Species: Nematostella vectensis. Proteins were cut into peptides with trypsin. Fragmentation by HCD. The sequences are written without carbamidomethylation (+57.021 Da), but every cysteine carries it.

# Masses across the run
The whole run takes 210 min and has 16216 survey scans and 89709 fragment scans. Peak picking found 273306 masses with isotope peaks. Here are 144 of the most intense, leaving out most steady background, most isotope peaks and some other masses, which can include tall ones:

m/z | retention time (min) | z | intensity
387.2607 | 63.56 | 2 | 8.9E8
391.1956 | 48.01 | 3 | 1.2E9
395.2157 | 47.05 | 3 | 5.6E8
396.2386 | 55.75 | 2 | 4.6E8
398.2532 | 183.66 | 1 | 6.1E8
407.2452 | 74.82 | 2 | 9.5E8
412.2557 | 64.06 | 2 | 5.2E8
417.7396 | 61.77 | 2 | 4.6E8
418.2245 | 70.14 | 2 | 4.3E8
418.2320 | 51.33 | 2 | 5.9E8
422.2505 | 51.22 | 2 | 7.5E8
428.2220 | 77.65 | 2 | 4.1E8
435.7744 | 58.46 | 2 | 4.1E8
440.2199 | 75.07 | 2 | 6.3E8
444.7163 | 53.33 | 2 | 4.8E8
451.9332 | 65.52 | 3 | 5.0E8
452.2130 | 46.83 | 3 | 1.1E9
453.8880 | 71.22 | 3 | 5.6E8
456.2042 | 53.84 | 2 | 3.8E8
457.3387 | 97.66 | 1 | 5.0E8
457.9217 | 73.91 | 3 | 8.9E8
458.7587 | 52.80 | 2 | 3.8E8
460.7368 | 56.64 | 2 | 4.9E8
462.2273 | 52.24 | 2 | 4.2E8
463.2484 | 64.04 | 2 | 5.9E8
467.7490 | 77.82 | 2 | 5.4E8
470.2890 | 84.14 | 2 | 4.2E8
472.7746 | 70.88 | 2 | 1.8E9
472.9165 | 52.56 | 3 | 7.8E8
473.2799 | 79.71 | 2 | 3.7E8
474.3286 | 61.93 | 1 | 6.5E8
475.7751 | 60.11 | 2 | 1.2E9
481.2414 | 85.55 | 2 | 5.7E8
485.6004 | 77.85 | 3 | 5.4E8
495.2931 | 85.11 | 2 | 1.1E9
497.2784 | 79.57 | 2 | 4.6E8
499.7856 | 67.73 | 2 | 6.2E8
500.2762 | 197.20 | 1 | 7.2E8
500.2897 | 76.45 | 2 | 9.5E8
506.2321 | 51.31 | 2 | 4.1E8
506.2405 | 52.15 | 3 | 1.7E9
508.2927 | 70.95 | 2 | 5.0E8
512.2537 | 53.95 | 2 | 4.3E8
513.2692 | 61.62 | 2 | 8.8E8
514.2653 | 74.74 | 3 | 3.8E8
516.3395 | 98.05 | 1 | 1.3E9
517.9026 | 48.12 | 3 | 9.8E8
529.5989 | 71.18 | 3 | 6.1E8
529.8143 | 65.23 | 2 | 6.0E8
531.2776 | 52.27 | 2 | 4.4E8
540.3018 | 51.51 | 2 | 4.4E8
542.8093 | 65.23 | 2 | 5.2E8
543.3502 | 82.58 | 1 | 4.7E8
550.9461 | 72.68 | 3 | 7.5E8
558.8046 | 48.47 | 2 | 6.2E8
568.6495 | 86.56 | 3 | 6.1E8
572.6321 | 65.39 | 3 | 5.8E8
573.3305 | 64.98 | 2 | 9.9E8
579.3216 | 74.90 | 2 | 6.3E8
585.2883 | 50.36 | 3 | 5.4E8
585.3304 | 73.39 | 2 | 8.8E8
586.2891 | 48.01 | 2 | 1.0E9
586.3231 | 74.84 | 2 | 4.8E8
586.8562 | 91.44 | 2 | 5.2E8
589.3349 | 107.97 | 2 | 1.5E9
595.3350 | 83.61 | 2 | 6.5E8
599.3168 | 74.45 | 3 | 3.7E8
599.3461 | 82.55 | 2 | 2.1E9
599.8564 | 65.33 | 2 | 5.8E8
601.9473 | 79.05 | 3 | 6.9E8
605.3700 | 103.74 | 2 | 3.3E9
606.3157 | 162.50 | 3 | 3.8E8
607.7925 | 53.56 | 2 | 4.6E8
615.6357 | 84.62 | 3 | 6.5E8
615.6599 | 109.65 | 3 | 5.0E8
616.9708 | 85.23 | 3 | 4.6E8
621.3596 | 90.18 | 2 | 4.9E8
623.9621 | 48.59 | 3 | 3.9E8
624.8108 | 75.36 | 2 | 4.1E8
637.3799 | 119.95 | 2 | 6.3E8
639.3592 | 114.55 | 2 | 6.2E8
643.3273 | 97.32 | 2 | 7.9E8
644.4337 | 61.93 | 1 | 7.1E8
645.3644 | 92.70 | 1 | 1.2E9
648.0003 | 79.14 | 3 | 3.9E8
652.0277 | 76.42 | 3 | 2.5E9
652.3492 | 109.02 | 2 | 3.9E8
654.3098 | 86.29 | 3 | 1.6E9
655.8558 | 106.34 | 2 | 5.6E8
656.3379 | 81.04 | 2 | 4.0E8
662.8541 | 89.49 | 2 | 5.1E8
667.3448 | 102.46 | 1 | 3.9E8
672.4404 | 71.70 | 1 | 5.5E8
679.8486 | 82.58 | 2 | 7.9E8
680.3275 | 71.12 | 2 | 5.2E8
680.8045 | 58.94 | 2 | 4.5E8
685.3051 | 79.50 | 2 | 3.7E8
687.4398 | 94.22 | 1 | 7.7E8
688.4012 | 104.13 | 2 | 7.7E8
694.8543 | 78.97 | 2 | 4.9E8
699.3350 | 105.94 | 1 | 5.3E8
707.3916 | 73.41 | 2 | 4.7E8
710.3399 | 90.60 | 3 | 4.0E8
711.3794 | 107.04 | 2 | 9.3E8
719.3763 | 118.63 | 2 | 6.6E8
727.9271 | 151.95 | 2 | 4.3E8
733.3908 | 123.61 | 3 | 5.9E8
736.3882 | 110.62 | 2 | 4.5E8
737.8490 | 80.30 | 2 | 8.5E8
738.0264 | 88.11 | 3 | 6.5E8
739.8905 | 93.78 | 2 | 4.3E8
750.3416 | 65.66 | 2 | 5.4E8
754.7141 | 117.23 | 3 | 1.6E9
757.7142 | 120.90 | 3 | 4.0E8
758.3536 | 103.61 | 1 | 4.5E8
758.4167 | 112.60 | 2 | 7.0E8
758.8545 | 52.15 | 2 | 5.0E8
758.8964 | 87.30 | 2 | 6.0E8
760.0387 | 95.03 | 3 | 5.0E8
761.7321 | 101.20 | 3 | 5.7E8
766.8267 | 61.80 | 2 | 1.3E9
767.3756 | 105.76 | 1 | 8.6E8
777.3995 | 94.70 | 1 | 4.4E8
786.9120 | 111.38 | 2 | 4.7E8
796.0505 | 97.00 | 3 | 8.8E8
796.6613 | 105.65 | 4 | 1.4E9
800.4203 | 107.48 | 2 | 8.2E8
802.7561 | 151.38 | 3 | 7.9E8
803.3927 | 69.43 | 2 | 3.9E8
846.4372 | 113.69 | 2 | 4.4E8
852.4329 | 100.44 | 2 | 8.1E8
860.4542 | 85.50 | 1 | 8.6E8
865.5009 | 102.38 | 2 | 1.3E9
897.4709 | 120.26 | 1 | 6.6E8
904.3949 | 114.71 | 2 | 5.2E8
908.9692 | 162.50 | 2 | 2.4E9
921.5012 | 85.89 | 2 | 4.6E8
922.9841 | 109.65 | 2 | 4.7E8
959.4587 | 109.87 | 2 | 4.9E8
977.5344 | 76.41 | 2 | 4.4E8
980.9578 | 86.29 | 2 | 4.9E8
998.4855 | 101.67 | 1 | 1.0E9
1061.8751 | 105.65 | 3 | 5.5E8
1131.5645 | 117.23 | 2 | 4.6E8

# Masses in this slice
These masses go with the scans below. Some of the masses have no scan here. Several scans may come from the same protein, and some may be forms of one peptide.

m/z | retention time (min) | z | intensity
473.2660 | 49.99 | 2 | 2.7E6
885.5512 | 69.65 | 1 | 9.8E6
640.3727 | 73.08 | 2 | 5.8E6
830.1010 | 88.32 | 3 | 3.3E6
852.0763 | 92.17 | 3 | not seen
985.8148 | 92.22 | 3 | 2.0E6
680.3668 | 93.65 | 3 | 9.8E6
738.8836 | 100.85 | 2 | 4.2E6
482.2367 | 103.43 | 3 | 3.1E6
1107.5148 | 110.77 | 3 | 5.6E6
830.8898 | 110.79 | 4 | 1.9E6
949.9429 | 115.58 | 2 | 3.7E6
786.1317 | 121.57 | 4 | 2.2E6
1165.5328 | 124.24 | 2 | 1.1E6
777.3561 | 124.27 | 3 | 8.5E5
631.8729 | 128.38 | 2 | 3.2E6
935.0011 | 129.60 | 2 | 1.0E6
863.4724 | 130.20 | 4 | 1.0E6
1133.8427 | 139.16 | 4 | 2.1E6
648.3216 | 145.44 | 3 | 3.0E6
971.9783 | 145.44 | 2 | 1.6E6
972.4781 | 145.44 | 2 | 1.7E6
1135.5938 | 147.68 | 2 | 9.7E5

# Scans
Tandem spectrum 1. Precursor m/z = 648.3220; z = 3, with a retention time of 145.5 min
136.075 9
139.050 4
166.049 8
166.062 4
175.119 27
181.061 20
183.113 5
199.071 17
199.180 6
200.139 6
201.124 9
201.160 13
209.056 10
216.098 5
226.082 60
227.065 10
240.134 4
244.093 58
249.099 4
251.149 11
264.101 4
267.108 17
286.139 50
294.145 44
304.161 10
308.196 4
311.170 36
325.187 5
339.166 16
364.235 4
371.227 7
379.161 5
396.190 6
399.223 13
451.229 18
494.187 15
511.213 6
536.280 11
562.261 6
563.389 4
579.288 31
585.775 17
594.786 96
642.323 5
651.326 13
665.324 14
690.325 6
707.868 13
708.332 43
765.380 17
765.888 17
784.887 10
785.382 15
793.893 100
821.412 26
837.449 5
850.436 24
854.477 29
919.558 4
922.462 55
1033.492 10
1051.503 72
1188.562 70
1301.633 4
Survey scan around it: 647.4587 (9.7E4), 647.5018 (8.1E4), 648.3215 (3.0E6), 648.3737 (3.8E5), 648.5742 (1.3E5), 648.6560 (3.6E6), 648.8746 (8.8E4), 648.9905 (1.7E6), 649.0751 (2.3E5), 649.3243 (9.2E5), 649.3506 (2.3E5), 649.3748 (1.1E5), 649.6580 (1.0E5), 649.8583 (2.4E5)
Peptide: ENIGDLIHETLEQFER
P(correct): 99%
Source protein: Parkin coregulated gene protein homolog (NEMVEDRAFT_v1g182272, A7RV02)
Assigned peaks:
* 175.119 = y1
* 304.161 = y2
* 451.229 = y3
* 579.288 = y4
* 708.332 = y5
* 821.412 = y6
* 922.462 = y7
* 1051.503 = y8
* 1188.562 = y9
* 594.786 = y9²⁺
* 651.326 = y10²⁺
* 707.868 = y11²⁺
* 765.380 = y12²⁺
* 793.893 = y13²⁺
* 850.436 = y14²⁺
* 244.093 = b2
* 562.261 = y4-NH3
* 690.325 = y5-H2O
* 1033.492 = y8-H2O
* 585.775 = y9-H2O²⁺
* 784.887 = y13-H2O²⁺
* 785.382 = y13-NH3²⁺
* 226.082 = b2-H2O
* 227.065 = b2-NH3
* 339.166 = b3-H2O
* 396.190 = b4-H2O
* 511.213 = b5-H2O
* 216.098 = a2
* 249.099 = int(HE-H2O)
* 251.149 = int(IH)
* 267.108 = int(HE)
* 286.139 = int(IGD)
* 364.235 = int(LIH)
* 399.223 = int(IGDL)
* 765.888 = y12²⁺ 13C

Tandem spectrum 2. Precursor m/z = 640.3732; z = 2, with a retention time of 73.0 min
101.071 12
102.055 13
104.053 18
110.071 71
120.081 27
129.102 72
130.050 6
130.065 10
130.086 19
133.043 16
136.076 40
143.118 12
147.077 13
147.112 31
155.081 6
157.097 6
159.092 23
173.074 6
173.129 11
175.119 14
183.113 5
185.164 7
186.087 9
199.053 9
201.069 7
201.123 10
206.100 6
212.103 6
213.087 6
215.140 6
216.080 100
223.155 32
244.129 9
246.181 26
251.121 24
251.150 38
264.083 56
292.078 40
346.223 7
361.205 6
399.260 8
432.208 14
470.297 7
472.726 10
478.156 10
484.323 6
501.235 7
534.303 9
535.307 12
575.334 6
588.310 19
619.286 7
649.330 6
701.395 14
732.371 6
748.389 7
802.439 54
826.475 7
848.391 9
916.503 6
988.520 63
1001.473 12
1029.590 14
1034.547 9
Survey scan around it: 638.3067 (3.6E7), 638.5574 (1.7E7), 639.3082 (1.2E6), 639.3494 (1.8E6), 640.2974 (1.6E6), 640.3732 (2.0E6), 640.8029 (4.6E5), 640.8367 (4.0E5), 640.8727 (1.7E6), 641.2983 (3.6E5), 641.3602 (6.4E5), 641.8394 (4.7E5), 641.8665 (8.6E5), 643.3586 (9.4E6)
Peptide: HLLNNITLDVK
P(correct): 99%
Source protein: Uncharacterized protein (NEMVEDRAFT_v1g211581, A7SFR8)
Assigned peaks:
* 147.112 = y1
* 246.181 = y2
* 361.205 = y3
* 575.334 = y5
* 916.503 = y8
* 1029.590 = y9
* 251.150 = b2
* 1034.547 = b9
* 129.102 = y1-H2O
* 130.086 = y1-NH3
* 346.223 = b3-H2O
* 223.155 = a2
* 110.071 = immonium H

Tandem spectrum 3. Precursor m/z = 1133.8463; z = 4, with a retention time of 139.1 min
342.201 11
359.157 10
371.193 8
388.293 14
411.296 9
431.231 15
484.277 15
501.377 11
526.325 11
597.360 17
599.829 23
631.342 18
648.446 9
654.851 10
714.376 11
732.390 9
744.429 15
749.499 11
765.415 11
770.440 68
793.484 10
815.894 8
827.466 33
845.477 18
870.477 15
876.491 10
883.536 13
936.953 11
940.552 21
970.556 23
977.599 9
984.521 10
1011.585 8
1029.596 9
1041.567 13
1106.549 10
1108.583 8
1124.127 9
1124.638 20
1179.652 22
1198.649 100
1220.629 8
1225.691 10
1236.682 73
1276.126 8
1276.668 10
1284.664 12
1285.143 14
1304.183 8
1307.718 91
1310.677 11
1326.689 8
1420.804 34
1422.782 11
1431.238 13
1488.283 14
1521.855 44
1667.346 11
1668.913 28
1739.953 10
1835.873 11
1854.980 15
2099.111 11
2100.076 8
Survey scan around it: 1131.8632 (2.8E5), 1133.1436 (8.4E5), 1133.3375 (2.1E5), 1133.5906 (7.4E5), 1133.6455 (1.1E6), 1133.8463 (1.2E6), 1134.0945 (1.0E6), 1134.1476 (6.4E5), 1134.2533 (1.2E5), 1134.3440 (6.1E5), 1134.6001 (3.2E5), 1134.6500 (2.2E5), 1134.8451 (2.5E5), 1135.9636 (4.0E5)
Peptide: QLVSYLELMEHSEALELLKPDEPPVITEQPMSLPVQEGLK via the M+2 peak
P(correct): 45%
Alternative assignments: Q(+0.98)LVSYLELMEHSEALELLKPDEPPVITEQPMSLPVQEGLK via the M+1 peak (40%); other (15%)
Source protein: Uncharacterized protein (NEMVEDRAFT_v1g211581, A7SFR8)
Assigned peaks (first sequence):
* 770.440 = y7
* 883.536 = y8
* 970.556 = y9
* 1198.649 = y11
* 599.829 = y11²⁺
* 815.894 = b14²⁺
* 936.953 = b16²⁺
* 1284.664 = b22²⁺
* 1431.238 = b25²⁺
* 654.851 = y12-H2O²⁺
* 1276.126 = b22-NH3²⁺
* 359.157 = int(TEQ)

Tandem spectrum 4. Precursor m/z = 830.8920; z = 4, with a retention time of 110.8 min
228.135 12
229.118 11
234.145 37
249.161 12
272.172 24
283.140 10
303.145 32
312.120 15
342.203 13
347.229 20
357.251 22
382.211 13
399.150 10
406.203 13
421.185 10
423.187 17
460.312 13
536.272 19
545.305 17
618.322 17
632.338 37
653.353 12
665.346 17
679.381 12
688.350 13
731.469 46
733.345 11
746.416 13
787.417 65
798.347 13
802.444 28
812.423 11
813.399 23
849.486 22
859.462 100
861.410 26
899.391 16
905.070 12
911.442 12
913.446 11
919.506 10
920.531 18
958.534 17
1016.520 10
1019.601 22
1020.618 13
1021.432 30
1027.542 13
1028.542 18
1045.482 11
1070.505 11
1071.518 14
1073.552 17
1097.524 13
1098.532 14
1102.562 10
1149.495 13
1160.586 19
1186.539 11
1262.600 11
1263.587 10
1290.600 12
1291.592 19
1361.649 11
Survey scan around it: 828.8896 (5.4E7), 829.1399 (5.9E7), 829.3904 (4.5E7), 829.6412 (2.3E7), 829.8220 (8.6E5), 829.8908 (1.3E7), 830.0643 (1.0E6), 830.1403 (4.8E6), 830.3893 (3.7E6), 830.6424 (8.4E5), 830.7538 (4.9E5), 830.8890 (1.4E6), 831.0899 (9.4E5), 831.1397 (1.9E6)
Peptide: EVDPLVYNMSHEDPGNISYSDVGGLSEQIR
P(correct): 90%
Source protein: AAA+ ATPase domain-containing protein (NEMVEDRAFT_v1g215693, A7SQ60)
Assigned peaks:
* 545.305 = y4
* 632.338 = y5
* 802.444 = y7
* 859.462 = y8
* 958.534 = y9
* 1073.552 = y10
* 1160.586 = y11
* 229.118 = b2
* 653.353 = b6
* 899.391 = b16²⁺
* 423.187 = b4-H2O
* 536.272 = b5-H2O
* 228.135 = int(GGL)
* 382.211 = int(PGNI)
* 399.150 = int(EDPG)

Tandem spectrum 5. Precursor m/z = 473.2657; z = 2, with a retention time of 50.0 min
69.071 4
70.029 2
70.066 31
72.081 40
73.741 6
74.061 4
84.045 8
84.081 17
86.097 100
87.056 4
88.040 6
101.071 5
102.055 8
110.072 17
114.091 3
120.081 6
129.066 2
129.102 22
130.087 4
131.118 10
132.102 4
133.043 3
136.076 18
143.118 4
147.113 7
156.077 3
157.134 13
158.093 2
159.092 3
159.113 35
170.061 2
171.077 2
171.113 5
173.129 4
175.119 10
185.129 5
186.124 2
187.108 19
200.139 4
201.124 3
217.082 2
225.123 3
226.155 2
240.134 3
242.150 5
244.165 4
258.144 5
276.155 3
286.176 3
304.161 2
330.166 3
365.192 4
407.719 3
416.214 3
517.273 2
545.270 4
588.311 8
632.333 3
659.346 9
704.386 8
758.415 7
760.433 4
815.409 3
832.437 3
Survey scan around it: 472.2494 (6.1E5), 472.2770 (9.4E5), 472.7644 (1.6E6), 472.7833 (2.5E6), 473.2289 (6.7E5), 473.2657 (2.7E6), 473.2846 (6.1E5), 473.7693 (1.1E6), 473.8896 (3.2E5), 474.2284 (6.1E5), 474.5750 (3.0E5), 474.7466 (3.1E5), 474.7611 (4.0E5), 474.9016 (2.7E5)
Peptide: SVVAAVQDR via the M+1 peak
P(correct): 65%
Alternative assignments: IQSELVEK (5%); other (30%)
Source protein: Uncharacterized protein (NEMVEDRAFT_v1g133818, A7SV91), if the peptide is right
Assigned peaks (first sequence):
* 175.119 = y1
* 517.273 = y4
* 588.311 = y5
* 659.346 = y6
* 758.415 = y7
* 187.108 = b2
* 286.176 = b3
* 158.093 = y1-NH3
* 159.113 = a2
* 242.150 = int(VAA)
* 72.081 = immonium V
* 84.045 = immonium Q-NH3
* 88.040 = immonium D
* 101.071 = immonium Q

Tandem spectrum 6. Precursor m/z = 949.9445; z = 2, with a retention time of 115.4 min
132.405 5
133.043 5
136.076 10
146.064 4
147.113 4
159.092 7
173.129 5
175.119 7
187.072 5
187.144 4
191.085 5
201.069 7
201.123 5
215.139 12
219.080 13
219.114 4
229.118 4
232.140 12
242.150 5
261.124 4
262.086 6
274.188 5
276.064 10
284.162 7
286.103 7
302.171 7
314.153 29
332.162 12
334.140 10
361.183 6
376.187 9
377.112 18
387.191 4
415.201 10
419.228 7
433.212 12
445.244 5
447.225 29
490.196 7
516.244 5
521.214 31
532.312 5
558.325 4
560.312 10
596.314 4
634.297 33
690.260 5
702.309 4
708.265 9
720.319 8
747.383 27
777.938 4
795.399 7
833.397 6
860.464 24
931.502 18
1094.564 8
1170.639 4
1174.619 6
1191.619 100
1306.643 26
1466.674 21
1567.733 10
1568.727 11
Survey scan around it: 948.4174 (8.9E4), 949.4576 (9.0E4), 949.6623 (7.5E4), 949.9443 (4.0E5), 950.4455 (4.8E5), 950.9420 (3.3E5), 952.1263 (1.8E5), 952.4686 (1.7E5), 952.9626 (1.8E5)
Peptide: MSLTCDPYALIICEGR
P(correct): 99%
Source protein: Calpain-6 (NEMVEDRAFT_v1g191580, A7SN59)
Assigned peaks:
* 175.119 = y1
* 232.140 = y2
* 361.183 = y3
* 521.214 = y4
* 634.297 = y5
* 747.383 = y6
* 860.464 = y7
* 931.502 = y8
* 1094.564 = y9
* 1191.619 = y10
* 596.314 = y10²⁺
* 1306.643 = y11
* 1466.674 = y12
* 1567.733 = y13
* 219.080 = b2
* 332.162 = b3
* 433.212 = b4
* 708.265 = b6
* 201.069 = b2-H2O
* 314.153 = b3-H2O
* 415.201 = b4-H2O
* 690.260 = b6-H2O
* 191.085 = a2
* 173.129 = int(SL-CO)
* 187.072 = int(EG)
* 187.144 = int(LT-CO)
* 201.123 = int(SL)
* 215.139 = int(LT)
* 261.124 = int(PY)
* 262.086 = int(TC)
* 276.064 = int(CD)
* 284.162 = int(SLT-H2O)
* 302.171 = int(SLT)
* 377.112 = int(TCD)
* 445.244 = int(PYAL)
* 490.196 = int(LTCD)
* 558.325 = int(PYALI)
* 133.043 = immonium C(cam)
* 136.076 = immonium Y
* 1568.727 = y13 13C

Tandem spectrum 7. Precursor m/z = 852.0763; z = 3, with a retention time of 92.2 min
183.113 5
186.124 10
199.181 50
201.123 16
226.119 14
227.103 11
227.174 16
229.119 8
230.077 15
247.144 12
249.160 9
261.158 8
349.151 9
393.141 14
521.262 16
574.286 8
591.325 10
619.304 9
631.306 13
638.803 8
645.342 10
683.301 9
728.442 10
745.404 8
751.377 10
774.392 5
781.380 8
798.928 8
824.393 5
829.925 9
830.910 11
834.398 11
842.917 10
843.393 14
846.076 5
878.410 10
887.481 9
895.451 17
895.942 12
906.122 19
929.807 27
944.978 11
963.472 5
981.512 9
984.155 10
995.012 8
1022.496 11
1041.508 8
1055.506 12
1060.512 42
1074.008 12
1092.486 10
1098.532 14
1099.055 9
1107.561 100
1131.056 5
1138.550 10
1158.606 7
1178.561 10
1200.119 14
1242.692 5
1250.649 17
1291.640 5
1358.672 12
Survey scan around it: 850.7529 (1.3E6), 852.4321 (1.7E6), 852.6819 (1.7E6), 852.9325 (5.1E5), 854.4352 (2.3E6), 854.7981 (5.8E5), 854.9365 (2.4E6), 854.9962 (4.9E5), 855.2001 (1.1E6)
Peptide: none found

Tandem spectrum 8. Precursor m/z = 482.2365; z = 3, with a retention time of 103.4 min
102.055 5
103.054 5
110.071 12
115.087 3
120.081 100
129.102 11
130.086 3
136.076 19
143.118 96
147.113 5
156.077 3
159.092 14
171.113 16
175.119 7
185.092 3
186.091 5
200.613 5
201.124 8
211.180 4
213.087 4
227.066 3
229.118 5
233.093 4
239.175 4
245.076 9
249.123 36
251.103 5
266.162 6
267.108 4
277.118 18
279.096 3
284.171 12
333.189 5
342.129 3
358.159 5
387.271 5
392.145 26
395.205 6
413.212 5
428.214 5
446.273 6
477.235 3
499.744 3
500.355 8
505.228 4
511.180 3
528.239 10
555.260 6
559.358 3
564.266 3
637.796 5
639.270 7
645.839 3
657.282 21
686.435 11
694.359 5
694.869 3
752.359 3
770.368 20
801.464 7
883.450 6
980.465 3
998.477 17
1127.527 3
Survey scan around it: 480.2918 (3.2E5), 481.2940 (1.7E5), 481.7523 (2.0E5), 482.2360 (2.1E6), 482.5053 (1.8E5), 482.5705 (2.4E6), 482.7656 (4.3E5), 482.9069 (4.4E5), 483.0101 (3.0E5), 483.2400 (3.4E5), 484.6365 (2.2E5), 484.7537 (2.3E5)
Peptide: GLFEDLLEDEHK
P(correct): 99%
Source protein: Amine oxidase (NEMVEDRAFT_v1g230529, A7SMM6)
Assigned peaks:
* 147.113 = y1
* 284.171 = y2
* 413.212 = y3
* 528.239 = y4
* 657.282 = y5
* 770.368 = y6
* 883.450 = y7
* 998.477 = y8
* 499.744 = y8²⁺
* 1127.527 = y9
* 564.266 = y9²⁺
* 637.796 = y10²⁺
* 171.113 = b2
* 129.102 = y1-H2O
* 130.086 = y1-NH3
* 266.162 = y2-H2O
* 395.205 = y3-H2O
* 639.270 = y5-H2O
* 752.359 = y6-H2O
* 980.465 = y8-H2O
* 555.260 = y9-H2O²⁺
* 143.118 = a2
* 201.124 = int(DL-CO)
* 227.066 = int(ED-H2O)
* 229.118 = int(DL)
* 245.076 = int(ED)
* 249.123 = int(FE-CO)
* 267.108 = int(EH)
* 277.118 = int(FE)
* 358.159 = int(EDL)
* 392.145 = int(FED)
* 505.228 = int(LFED)
* 511.180 = int(EDEH)
* 102.055 = immonium E
* 110.071 = immonium H
* 120.081 = immonium F

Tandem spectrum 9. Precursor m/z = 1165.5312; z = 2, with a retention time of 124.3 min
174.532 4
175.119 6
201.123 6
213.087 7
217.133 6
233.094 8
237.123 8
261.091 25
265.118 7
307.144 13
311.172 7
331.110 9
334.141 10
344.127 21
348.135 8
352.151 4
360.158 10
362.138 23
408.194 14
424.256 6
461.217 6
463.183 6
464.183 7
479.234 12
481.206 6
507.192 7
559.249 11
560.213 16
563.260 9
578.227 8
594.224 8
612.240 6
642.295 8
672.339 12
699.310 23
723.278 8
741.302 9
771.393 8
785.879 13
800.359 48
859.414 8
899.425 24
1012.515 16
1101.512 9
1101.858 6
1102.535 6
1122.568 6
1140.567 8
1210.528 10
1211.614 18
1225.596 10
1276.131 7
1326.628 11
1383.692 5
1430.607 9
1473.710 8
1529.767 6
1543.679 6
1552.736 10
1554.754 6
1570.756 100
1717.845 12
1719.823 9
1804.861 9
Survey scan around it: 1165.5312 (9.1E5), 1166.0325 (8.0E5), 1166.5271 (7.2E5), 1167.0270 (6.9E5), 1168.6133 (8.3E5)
Peptide: METYSFPFDAQLVTGYATCK via the M+1 peak
P(correct): 99%
Source protein: Uncharacterized protein (NEMVEDRAFT_v1g211581, A7SFR8)
Assigned peaks:
* 307.144 = y2
* 408.194 = y3
* 479.234 = y4
* 642.295 = y5
* 699.310 = y6
* 800.359 = y7
* 899.425 = y8
* 1012.515 = y9
* 1140.567 = y10
* 1211.614 = y11
* 1326.628 = y12
* 1473.710 = y13
* 1570.756 = y14
* 785.879 = y14²⁺
* 1717.845 = y15
* 859.414 = y15²⁺
* 1804.861 = y16
* 261.091 = b2
* 362.138 = b3
* 612.240 = b5
* 1430.607 = b12
* 461.217 = y4-H2O
* 1122.568 = y10-H2O
* 1552.736 = y14-H2O
* 344.127 = b3-H2O
* 507.192 = b4-H2O
* 594.224 = b5-H2O
* 741.302 = b6-H2O
* 233.094 = a2
* 334.141 = a3
* 201.123 = int(VT)
* 237.123 = int(TY-CO)
* 265.118 = int(TY)
* 352.151 = int(TYS)
* 360.158 = int(PFD)
* 559.249 = int(PFDAQ)
* 672.339 = int(PFDAQL)

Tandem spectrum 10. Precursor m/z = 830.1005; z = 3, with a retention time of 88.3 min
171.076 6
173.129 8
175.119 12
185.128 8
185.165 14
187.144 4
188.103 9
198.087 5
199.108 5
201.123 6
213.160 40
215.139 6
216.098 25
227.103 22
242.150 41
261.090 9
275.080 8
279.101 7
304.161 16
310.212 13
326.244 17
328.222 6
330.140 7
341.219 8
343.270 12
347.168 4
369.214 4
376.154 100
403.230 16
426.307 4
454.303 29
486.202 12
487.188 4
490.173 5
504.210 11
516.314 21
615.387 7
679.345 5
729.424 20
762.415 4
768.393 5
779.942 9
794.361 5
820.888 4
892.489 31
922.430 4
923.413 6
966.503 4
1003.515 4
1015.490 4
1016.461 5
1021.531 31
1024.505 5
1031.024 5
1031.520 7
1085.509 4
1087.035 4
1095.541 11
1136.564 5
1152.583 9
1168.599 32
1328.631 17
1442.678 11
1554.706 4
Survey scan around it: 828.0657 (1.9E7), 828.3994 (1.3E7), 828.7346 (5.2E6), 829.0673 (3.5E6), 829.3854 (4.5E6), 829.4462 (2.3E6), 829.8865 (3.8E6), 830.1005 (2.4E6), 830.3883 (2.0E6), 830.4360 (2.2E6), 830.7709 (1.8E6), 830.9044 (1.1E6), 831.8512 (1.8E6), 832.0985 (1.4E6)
Peptide: ALIEEEEDKRVWNLTSGGLATR via the M+1 peak
P(correct): 90%
Source protein: Uncharacterized protein (NEMVEDRAFT_v1g133818, A7SV91)
Assigned peaks:
* 175.119 = y1
* 762.415 = y8
* 779.942 = y14²⁺
* 966.503 = y17²⁺
* 1031.024 = y18²⁺
* 1095.541 = y19²⁺
* 768.393 = y20³⁺
* 185.128 = b2
* 1087.035 = y19-NH3²⁺
* 1031.520 = y18²⁺ 13C
Probably mixed in: ITLIPNKEENSLTIQDSGVGMTK [z=3] - b2 215.139, b3 328.222, y7 679.345, y9 922.430, y11 1136.564

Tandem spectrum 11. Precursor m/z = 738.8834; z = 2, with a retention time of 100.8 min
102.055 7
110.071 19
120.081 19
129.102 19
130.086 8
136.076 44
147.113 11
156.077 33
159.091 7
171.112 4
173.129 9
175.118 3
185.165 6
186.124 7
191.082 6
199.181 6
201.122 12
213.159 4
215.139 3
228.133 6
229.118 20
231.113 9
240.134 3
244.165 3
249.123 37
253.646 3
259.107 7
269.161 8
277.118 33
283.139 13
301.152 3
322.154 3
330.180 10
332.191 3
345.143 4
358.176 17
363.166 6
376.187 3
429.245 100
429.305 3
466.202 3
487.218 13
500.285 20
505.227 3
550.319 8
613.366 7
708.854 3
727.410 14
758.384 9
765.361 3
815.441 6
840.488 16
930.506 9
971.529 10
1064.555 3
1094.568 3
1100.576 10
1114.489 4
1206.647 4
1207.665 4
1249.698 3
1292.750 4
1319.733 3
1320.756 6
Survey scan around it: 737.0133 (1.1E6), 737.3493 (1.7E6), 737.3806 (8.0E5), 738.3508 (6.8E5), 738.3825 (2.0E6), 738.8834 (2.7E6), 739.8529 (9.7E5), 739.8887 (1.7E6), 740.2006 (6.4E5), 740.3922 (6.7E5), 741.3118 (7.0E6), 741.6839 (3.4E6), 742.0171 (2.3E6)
Peptide: EFVEMLNLAPGQK via the M+1 peak
P(correct): 99%
Source protein: phosphoethanolamine N-methyltransferase (NEMVEDRAFT_v1g164983, A7S0M9)
Assigned peaks:
* 147.113 = y1
* 332.191 = y3
* 429.245 = y4
* 500.285 = y5
* 613.366 = y6
* 727.410 = y7
* 840.488 = y8
* 971.529 = y9
* 1100.576 = y10
* 277.118 = b2
* 376.187 = b3
* 505.227 = b4
* 129.102 = y1-H2O
* 130.086 = y1-NH3
* 259.107 = b2-H2O
* 358.176 = b3-H2O
* 487.218 = b4-H2O
* 102.055 = a1
* 249.123 = a2
* 201.122 = int(VE-CO)
* 228.133 = int(LN)
* 229.118 = int(VE)
* 283.139 = int(PGQ)
* 120.081 = immonium F

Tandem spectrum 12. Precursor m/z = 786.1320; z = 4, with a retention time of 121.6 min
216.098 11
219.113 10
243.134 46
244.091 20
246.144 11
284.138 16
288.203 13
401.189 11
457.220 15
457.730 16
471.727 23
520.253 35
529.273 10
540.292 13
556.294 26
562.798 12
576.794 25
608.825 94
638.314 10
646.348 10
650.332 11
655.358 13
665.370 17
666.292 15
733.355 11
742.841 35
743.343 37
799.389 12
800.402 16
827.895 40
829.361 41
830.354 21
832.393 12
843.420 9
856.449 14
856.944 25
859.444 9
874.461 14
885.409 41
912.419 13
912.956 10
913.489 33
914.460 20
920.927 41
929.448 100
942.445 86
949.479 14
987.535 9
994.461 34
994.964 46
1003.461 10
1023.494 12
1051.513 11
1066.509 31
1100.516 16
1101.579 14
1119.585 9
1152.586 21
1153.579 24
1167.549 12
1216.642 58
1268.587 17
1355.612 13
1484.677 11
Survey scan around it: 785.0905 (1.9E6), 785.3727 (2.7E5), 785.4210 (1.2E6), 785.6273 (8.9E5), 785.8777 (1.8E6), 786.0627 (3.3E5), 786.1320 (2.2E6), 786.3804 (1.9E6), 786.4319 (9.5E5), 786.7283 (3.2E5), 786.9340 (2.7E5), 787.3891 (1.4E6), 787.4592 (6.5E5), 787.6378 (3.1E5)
Peptide: LDYHHYLPLFADGLSETTHPYEFFAR via the M+2 peak
P(correct): 99%
Source protein: Parkin coregulated gene protein homolog (NEMVEDRAFT_v1g182272, A7RV02)
Assigned peaks:
* 540.292 = y4
* 832.393 = y6
* 929.448 = y7
* 1066.509 = y8
* 1167.549 = y9
* 1484.677 = y12
* 742.841 = y12²⁺
* 799.389 = y13²⁺
* 827.895 = y14²⁺
* 885.409 = y15²⁺
* 920.927 = y16²⁺
* 994.461 = y17²⁺
* 733.355 = y19³⁺
* 666.292 = b5
* 829.361 = b6
* 942.445 = b7
* 471.727 = b7²⁺
* 520.253 = b8²⁺
* 1152.586 = b9
* 576.794 = b9²⁺
* 650.332 = b10²⁺
* 912.419 = y7-NH3
* 219.113 = int(FA)
* 244.091 = int(ADG)
* 743.343 = y12²⁺ 13C
* 994.964 = y17²⁺ 13C

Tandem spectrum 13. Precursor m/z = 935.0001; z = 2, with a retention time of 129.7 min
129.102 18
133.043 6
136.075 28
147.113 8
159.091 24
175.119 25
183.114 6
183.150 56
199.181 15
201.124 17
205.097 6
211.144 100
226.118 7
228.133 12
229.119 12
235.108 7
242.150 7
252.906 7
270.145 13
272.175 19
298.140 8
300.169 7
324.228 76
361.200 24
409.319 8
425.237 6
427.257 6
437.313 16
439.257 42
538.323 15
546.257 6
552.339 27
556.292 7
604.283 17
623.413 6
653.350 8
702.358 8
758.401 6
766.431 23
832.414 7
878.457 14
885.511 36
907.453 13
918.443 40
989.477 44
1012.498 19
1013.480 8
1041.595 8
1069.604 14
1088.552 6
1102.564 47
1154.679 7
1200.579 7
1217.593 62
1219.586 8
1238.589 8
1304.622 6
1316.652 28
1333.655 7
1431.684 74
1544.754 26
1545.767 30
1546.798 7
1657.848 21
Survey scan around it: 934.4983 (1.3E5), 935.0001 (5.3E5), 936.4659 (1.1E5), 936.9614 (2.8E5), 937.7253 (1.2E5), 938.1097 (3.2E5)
Peptide: LPLIDVDLASNINEWR via the M+1 peak
P(correct): 99%
Source protein: C2 domain-containing protein (NEMVEDRAFT_v1g136185, A7SX17)
Assigned peaks:
* 175.119 = y1
* 361.200 = y2
* 604.283 = y4
* 918.443 = y7
* 989.477 = y8
* 1102.564 = y9
* 1217.593 = y10
* 1316.652 = y11
* 1431.684 = y12
* 1544.754 = y13
* 1657.848 = y14
* 211.144 = b2
* 324.228 = b3
* 437.313 = b4
* 552.339 = b5
* 766.431 = b7
* 183.150 = a2
* 409.319 = a4
* 201.124 = int(ID-CO)
* 228.133 = int(NI)
* 229.119 = int(ID)
* 439.257 = int(PLID)
* 538.323 = int(PLIDV)
* 653.350 = int(PLIDVD)
* 159.091 = immonium W
* 1545.767 = y13 13C

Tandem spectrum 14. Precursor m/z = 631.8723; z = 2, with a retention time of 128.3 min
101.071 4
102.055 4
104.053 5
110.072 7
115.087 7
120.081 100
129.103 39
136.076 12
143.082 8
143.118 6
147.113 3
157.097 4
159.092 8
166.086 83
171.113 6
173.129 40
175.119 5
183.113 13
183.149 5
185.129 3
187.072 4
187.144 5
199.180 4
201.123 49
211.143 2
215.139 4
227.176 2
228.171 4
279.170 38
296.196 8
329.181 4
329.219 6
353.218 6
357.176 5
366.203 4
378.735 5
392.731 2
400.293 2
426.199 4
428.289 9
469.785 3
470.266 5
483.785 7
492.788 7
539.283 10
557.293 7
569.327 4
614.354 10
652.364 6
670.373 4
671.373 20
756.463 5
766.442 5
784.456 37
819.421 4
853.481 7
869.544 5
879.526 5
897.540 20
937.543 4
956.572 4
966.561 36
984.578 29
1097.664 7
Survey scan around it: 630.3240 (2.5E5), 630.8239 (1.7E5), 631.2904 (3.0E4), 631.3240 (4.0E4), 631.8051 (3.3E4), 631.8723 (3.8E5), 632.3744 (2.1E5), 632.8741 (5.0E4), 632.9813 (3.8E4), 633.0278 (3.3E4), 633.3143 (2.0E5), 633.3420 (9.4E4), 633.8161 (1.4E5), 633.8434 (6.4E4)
Peptide: KVTVGEGLLSLF
P(correct): 99%
Source protein: Calpain-6 (NEMVEDRAFT_v1g191580, A7SN59)
Assigned peaks:
* 166.086 = y1
* 279.170 = y2
* 366.203 = y3
* 228.171 = b2
* 329.219 = b3
* 428.289 = b4
* 614.354 = b6
* 671.373 = b7
* 784.456 = b8
* 392.731 = b8²⁺
* 897.540 = b9
* 984.578 = b10
* 492.788 = b10²⁺
* 1097.664 = b11
* 211.143 = b2-NH3
* 766.442 = b8-H2O
* 879.526 = b9-H2O
* 966.561 = b10-H2O
* 483.785 = b10-H2O²⁺
* 400.293 = a4
* 756.463 = a8
* 869.544 = a9
* 956.572 = a10
* 129.103 = int(VG-CO)
* 143.118 = int(GL-CO)
* 157.097 = int(VG)
* 171.113 = int(GL)
* 173.129 = int(VT-CO)
* 183.113 = int(VT-H2O)
* 187.072 = int(GE)
* 199.180 = int(LL-CO)
* 201.123 = int(VT)
* 227.176 = int(LL)
* 357.176 = int(GEGL)
* 102.055 = immonium E
* 120.081 = immonium F

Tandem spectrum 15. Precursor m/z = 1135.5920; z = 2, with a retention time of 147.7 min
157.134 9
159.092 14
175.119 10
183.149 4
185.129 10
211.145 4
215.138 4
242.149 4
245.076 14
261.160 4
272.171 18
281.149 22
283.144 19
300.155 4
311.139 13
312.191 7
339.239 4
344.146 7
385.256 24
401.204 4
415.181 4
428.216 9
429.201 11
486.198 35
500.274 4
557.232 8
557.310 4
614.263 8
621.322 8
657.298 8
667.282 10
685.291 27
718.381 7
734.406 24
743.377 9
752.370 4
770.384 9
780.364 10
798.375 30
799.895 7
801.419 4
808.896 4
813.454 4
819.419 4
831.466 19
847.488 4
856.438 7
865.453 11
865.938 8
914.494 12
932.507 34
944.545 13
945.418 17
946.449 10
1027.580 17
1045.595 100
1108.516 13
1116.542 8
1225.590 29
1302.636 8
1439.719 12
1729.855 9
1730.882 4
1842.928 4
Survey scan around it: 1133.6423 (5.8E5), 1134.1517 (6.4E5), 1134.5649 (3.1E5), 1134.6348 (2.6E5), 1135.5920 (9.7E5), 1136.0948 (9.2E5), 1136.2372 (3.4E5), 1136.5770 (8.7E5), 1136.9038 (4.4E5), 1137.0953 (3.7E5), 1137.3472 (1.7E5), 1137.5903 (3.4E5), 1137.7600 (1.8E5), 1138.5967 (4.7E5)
Peptide: TPIKYDTLIPSWDAGALFYV
P(correct): 90%
Source protein: Calpain-6 (NEMVEDRAFT_v1g191580, A7SN59)
Assigned peaks:
* 281.149 = y2
* 428.216 = y3
* 1225.590 = y11
* 312.191 = b3
* 718.381 = b6
* 819.419 = b7
* 932.507 = b8
* 1045.595 = b9
* 801.419 = b14²⁺
* 1729.855 = b16
* 865.453 = b16²⁺
* 1842.928 = b17
* 914.494 = b8-H2O
* 1027.580 = b9-H2O
* 856.438 = b16-H2O²⁺
* 242.149 = int(GAL)
* 339.239 = int(PIK)
* 486.198 = int(PSWD)
* 557.232 = int(PSWDA)
* 159.092 = immonium W

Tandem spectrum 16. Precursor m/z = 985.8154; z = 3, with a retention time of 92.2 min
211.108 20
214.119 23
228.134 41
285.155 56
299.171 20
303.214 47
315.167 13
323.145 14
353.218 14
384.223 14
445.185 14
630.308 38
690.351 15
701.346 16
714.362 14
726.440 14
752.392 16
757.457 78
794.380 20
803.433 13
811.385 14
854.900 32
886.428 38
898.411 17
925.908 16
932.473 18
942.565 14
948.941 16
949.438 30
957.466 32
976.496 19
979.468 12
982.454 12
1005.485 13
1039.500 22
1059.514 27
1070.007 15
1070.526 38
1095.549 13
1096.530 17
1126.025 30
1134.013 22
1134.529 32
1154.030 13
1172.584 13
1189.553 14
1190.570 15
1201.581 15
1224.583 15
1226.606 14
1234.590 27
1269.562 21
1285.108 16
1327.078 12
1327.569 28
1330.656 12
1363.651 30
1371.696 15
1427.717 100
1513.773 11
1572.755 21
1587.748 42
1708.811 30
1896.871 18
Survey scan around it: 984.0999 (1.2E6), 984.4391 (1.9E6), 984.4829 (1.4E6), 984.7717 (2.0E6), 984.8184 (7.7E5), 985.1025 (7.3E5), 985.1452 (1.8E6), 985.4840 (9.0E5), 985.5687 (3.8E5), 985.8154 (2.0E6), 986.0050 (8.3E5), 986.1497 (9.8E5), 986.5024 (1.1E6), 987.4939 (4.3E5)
Peptide: VQSATSIQEITSPCGGLEYEINASDKR via the M+2 peak
P(correct): 95%
Source protein: Uncharacterized protein (NEMVEDRAFT_v1g133818, A7SV91)
Assigned peaks:
* 303.214 = y2
* 690.351 = y6
* 803.433 = y7
* 932.473 = y8
* 1095.549 = y9
* 1224.583 = y10
* 1708.811 = y15
* 854.900 = y15²⁺
* 898.411 = y16²⁺
* 1896.871 = y17
* 948.941 = y17²⁺
* 1005.485 = y18²⁺
* 1070.007 = y19²⁺
* 1134.013 = y20²⁺
* 1190.570 = y21²⁺
* 1363.651 = y25²⁺
* 228.134 = b2
* 315.167 = b3
* 211.108 = b2-NH3
* 979.468 = parent-NH3³⁺
* 299.171 = int(INA)
* 949.438 = y17²⁺ 13C

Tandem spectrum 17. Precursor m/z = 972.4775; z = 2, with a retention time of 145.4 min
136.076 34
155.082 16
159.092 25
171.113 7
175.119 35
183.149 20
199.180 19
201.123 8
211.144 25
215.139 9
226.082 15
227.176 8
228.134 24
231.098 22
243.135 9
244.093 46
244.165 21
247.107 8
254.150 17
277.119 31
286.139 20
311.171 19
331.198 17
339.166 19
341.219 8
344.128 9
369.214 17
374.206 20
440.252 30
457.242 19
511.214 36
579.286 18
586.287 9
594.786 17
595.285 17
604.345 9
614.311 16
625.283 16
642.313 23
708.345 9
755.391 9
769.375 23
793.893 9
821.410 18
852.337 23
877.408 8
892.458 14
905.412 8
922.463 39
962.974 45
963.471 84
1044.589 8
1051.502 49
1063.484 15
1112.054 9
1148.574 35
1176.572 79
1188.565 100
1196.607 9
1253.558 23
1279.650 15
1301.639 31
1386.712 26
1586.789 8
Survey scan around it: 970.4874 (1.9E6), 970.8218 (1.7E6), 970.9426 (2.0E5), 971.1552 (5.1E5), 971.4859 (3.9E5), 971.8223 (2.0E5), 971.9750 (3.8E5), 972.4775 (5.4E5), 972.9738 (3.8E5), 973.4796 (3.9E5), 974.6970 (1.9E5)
Peptide: ENIGDLIHETLEQFER via the M+1 peak
P(correct): 99%
Source protein: Parkin coregulated gene protein homolog (NEMVEDRAFT_v1g182272, A7RV02)
Assigned peaks:
* 175.119 = y1
* 579.286 = y4
* 708.345 = y5
* 821.410 = y6
* 922.463 = y7
* 1051.502 = y8
* 1188.565 = y9
* 594.786 = y9²⁺
* 1301.639 = y10
* 1586.789 = y13
* 793.893 = y13²⁺
* 244.093 = b2
* 642.313 = b6
* 755.391 = b7
* 892.458 = b8
* 226.082 = b2-H2O
* 339.166 = b3-H2O
* 511.214 = b5-H2O
* 625.283 = b6-NH3
* 614.311 = a6
* 962.974 = parent-H2O²⁺
* 963.471 = parent-NH3²⁺
* 171.113 = int(IG)
* 199.180 = int(LI-CO)
* 215.139 = int(TL)
* 227.176 = int(LI)
* 228.134 = int(NI)
* 231.098 = int(ET)
* 243.135 = int(LE)
* 277.119 = int(FE)
* 286.139 = int(IGD)
* 595.285 = y9²⁺ 13C

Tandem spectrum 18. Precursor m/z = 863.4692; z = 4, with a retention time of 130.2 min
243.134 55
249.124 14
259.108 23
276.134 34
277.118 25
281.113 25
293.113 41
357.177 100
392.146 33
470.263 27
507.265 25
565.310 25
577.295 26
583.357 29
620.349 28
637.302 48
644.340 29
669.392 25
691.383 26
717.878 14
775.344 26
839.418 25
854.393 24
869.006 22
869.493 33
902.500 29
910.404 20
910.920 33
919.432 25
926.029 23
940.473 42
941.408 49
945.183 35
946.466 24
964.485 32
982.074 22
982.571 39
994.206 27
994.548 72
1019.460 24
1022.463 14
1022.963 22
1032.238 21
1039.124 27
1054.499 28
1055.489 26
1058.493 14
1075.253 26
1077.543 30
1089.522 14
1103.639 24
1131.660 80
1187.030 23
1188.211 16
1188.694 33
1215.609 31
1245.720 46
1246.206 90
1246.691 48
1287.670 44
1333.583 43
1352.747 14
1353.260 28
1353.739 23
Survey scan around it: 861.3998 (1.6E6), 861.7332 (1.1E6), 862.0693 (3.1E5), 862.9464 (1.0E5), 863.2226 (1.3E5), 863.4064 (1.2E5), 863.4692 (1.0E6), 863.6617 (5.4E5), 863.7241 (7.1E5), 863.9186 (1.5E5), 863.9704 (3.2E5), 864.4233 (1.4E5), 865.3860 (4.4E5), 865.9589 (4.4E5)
Peptide: NIELFEDVDLGEILLHN(+0.98)VGLAGYKKPTPVQK
P(correct): 90%
Source protein: RNA helicase (NEMVEDRAFT_v1g235676, A7SM49)
Assigned peaks:
* 669.392 = y6
* 869.493 = y16²⁺
* 926.029 = y17²⁺
* 982.571 = y18²⁺
* 1039.124 = y19²⁺
* 1103.639 = y20²⁺
* 1188.694 = y22²⁺
* 1246.206 = y23²⁺
* 1353.260 = y25²⁺
* 902.500 = y25³⁺
* 994.548 = y27³⁺
* 1032.238 = y28³⁺
* 1075.253 = y29³⁺
* 357.177 = b3
* 470.263 = b4
* 994.206 = b27³⁺
* 1058.493 = b9-NH3
* 392.146 = int(FED)

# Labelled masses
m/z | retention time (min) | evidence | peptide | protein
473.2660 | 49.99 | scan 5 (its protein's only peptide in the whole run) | SVVAAVQDR via the M+1 peak (uncertain) | Uncharacterized protein (A7SV91), if the peptide is right (rests on one peptide)
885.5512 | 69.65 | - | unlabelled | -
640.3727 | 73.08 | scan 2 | HLLNNITLDVK | Uncharacterized protein (A7SFR8)
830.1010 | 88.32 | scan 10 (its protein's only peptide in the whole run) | ALIEEEEDKRVWNLTSGGLATR via the M+1 peak | Uncharacterized protein (A7SV91) (rests on one peptide)
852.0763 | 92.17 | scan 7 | unlabelled | -
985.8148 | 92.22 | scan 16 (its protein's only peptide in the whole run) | VQSATSIQEITSPCGGLEYEINASDKR via the M+2 peak | Uncharacterized protein (A7SV91) (rests on one peptide)
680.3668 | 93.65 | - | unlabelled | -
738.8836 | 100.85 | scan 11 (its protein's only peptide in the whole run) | EFVEMLNLAPGQK via the M+1 peak | phosphoethanolamine N-methyltransferase (A7S0M9) (rests on one peptide)
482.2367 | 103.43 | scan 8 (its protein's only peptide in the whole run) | GLFEDLLEDEHK | Amine oxidase (A7SMM6) (rests on one peptide)
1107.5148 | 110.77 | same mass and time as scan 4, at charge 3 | EVDPLVYNMSHEDPGNISYSDVGGLSEQIR | AAA+ ATPase domain-containing protein (A7SQ60)
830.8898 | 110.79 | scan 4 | EVDPLVYNMSHEDPGNISYSDVGGLSEQIR | AAA+ ATPase domain-containing protein (A7SQ60)
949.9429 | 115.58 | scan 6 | MSLTCDPYALIICEGR | Calpain-6 (A7SN59)
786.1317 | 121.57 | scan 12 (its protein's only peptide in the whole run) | LDYHHYLPLFADGLSETTHPYEFFAR via the M+2 peak | Parkin coregulated gene protein homolog (A7RV02) (rests on one peptide)
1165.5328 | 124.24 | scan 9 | METYSFPFDAQLVTGYATCK via the M+1 peak | Uncharacterized protein (A7SFR8)
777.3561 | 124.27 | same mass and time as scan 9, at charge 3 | METYSFPFDAQLVTGYATCK via the M+1 peak | Uncharacterized protein (A7SFR8)
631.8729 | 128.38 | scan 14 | KVTVGEGLLSLF | Calpain-6 (A7SN59)
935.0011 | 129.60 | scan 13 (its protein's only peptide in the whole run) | LPLIDVDLASNINEWR via the M+1 peak | C2 domain-containing protein (A7SX17) (rests on one peptide)
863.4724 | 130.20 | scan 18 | NIELFEDVDLGEILLHN(+0.98)VGLAGYKKPTPVQK | RNA helicase (A7SM49)
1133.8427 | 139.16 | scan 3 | QLVSYLELMEHSEALELLKPDEPPVITEQPMSLPVQEGLK via the M+2 peak (uncertain) | Uncharacterized protein (A7SFR8)
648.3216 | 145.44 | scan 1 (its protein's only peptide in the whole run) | ENIGDLIHETLEQFER | Parkin coregulated gene protein homolog (A7RV02) (rests on one peptide)
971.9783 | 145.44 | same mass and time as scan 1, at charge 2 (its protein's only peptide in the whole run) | ENIGDLIHETLEQFER | Parkin coregulated gene protein homolog (A7RV02) (rests on one peptide)
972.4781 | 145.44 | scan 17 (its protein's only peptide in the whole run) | ENIGDLIHETLEQFER via the M+1 peak | Parkin coregulated gene protein homolog (A7RV02) (rests on one peptide)
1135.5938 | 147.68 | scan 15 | TPIKYDTLIPSWDAGALFYV | Calpain-6 (A7SN59)

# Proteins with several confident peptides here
- Scans 1, 12 and 17: 2 peptides of Parkin coregulated gene protein homolog (NEMVEDRAFT_v1g182272, A7RV02). These scans cover residues 102-127 and 218-233 of its 256 residues.
- Scans 2, 3 and 9: 3 peptides of Uncharacterized protein (NEMVEDRAFT_v1g211581, A7SFR8). These scans cover residues 24-63, 395-414 and 432-442 of its 661 residues.
- Scans 6, 14 and 15: 3 peptides of Calpain-6 (NEMVEDRAFT_v1g191580, A7SN59). These scans cover residues 263-274, 536-551 and 555-574 of its 645 residues.
- Scans 10 and 16: 2 peptides of Uncharacterized protein (NEMVEDRAFT_v1g133818, A7SV91). These scans cover residues 182-208 and 551-572 of its 614 residues. Scan 5 may belong here too.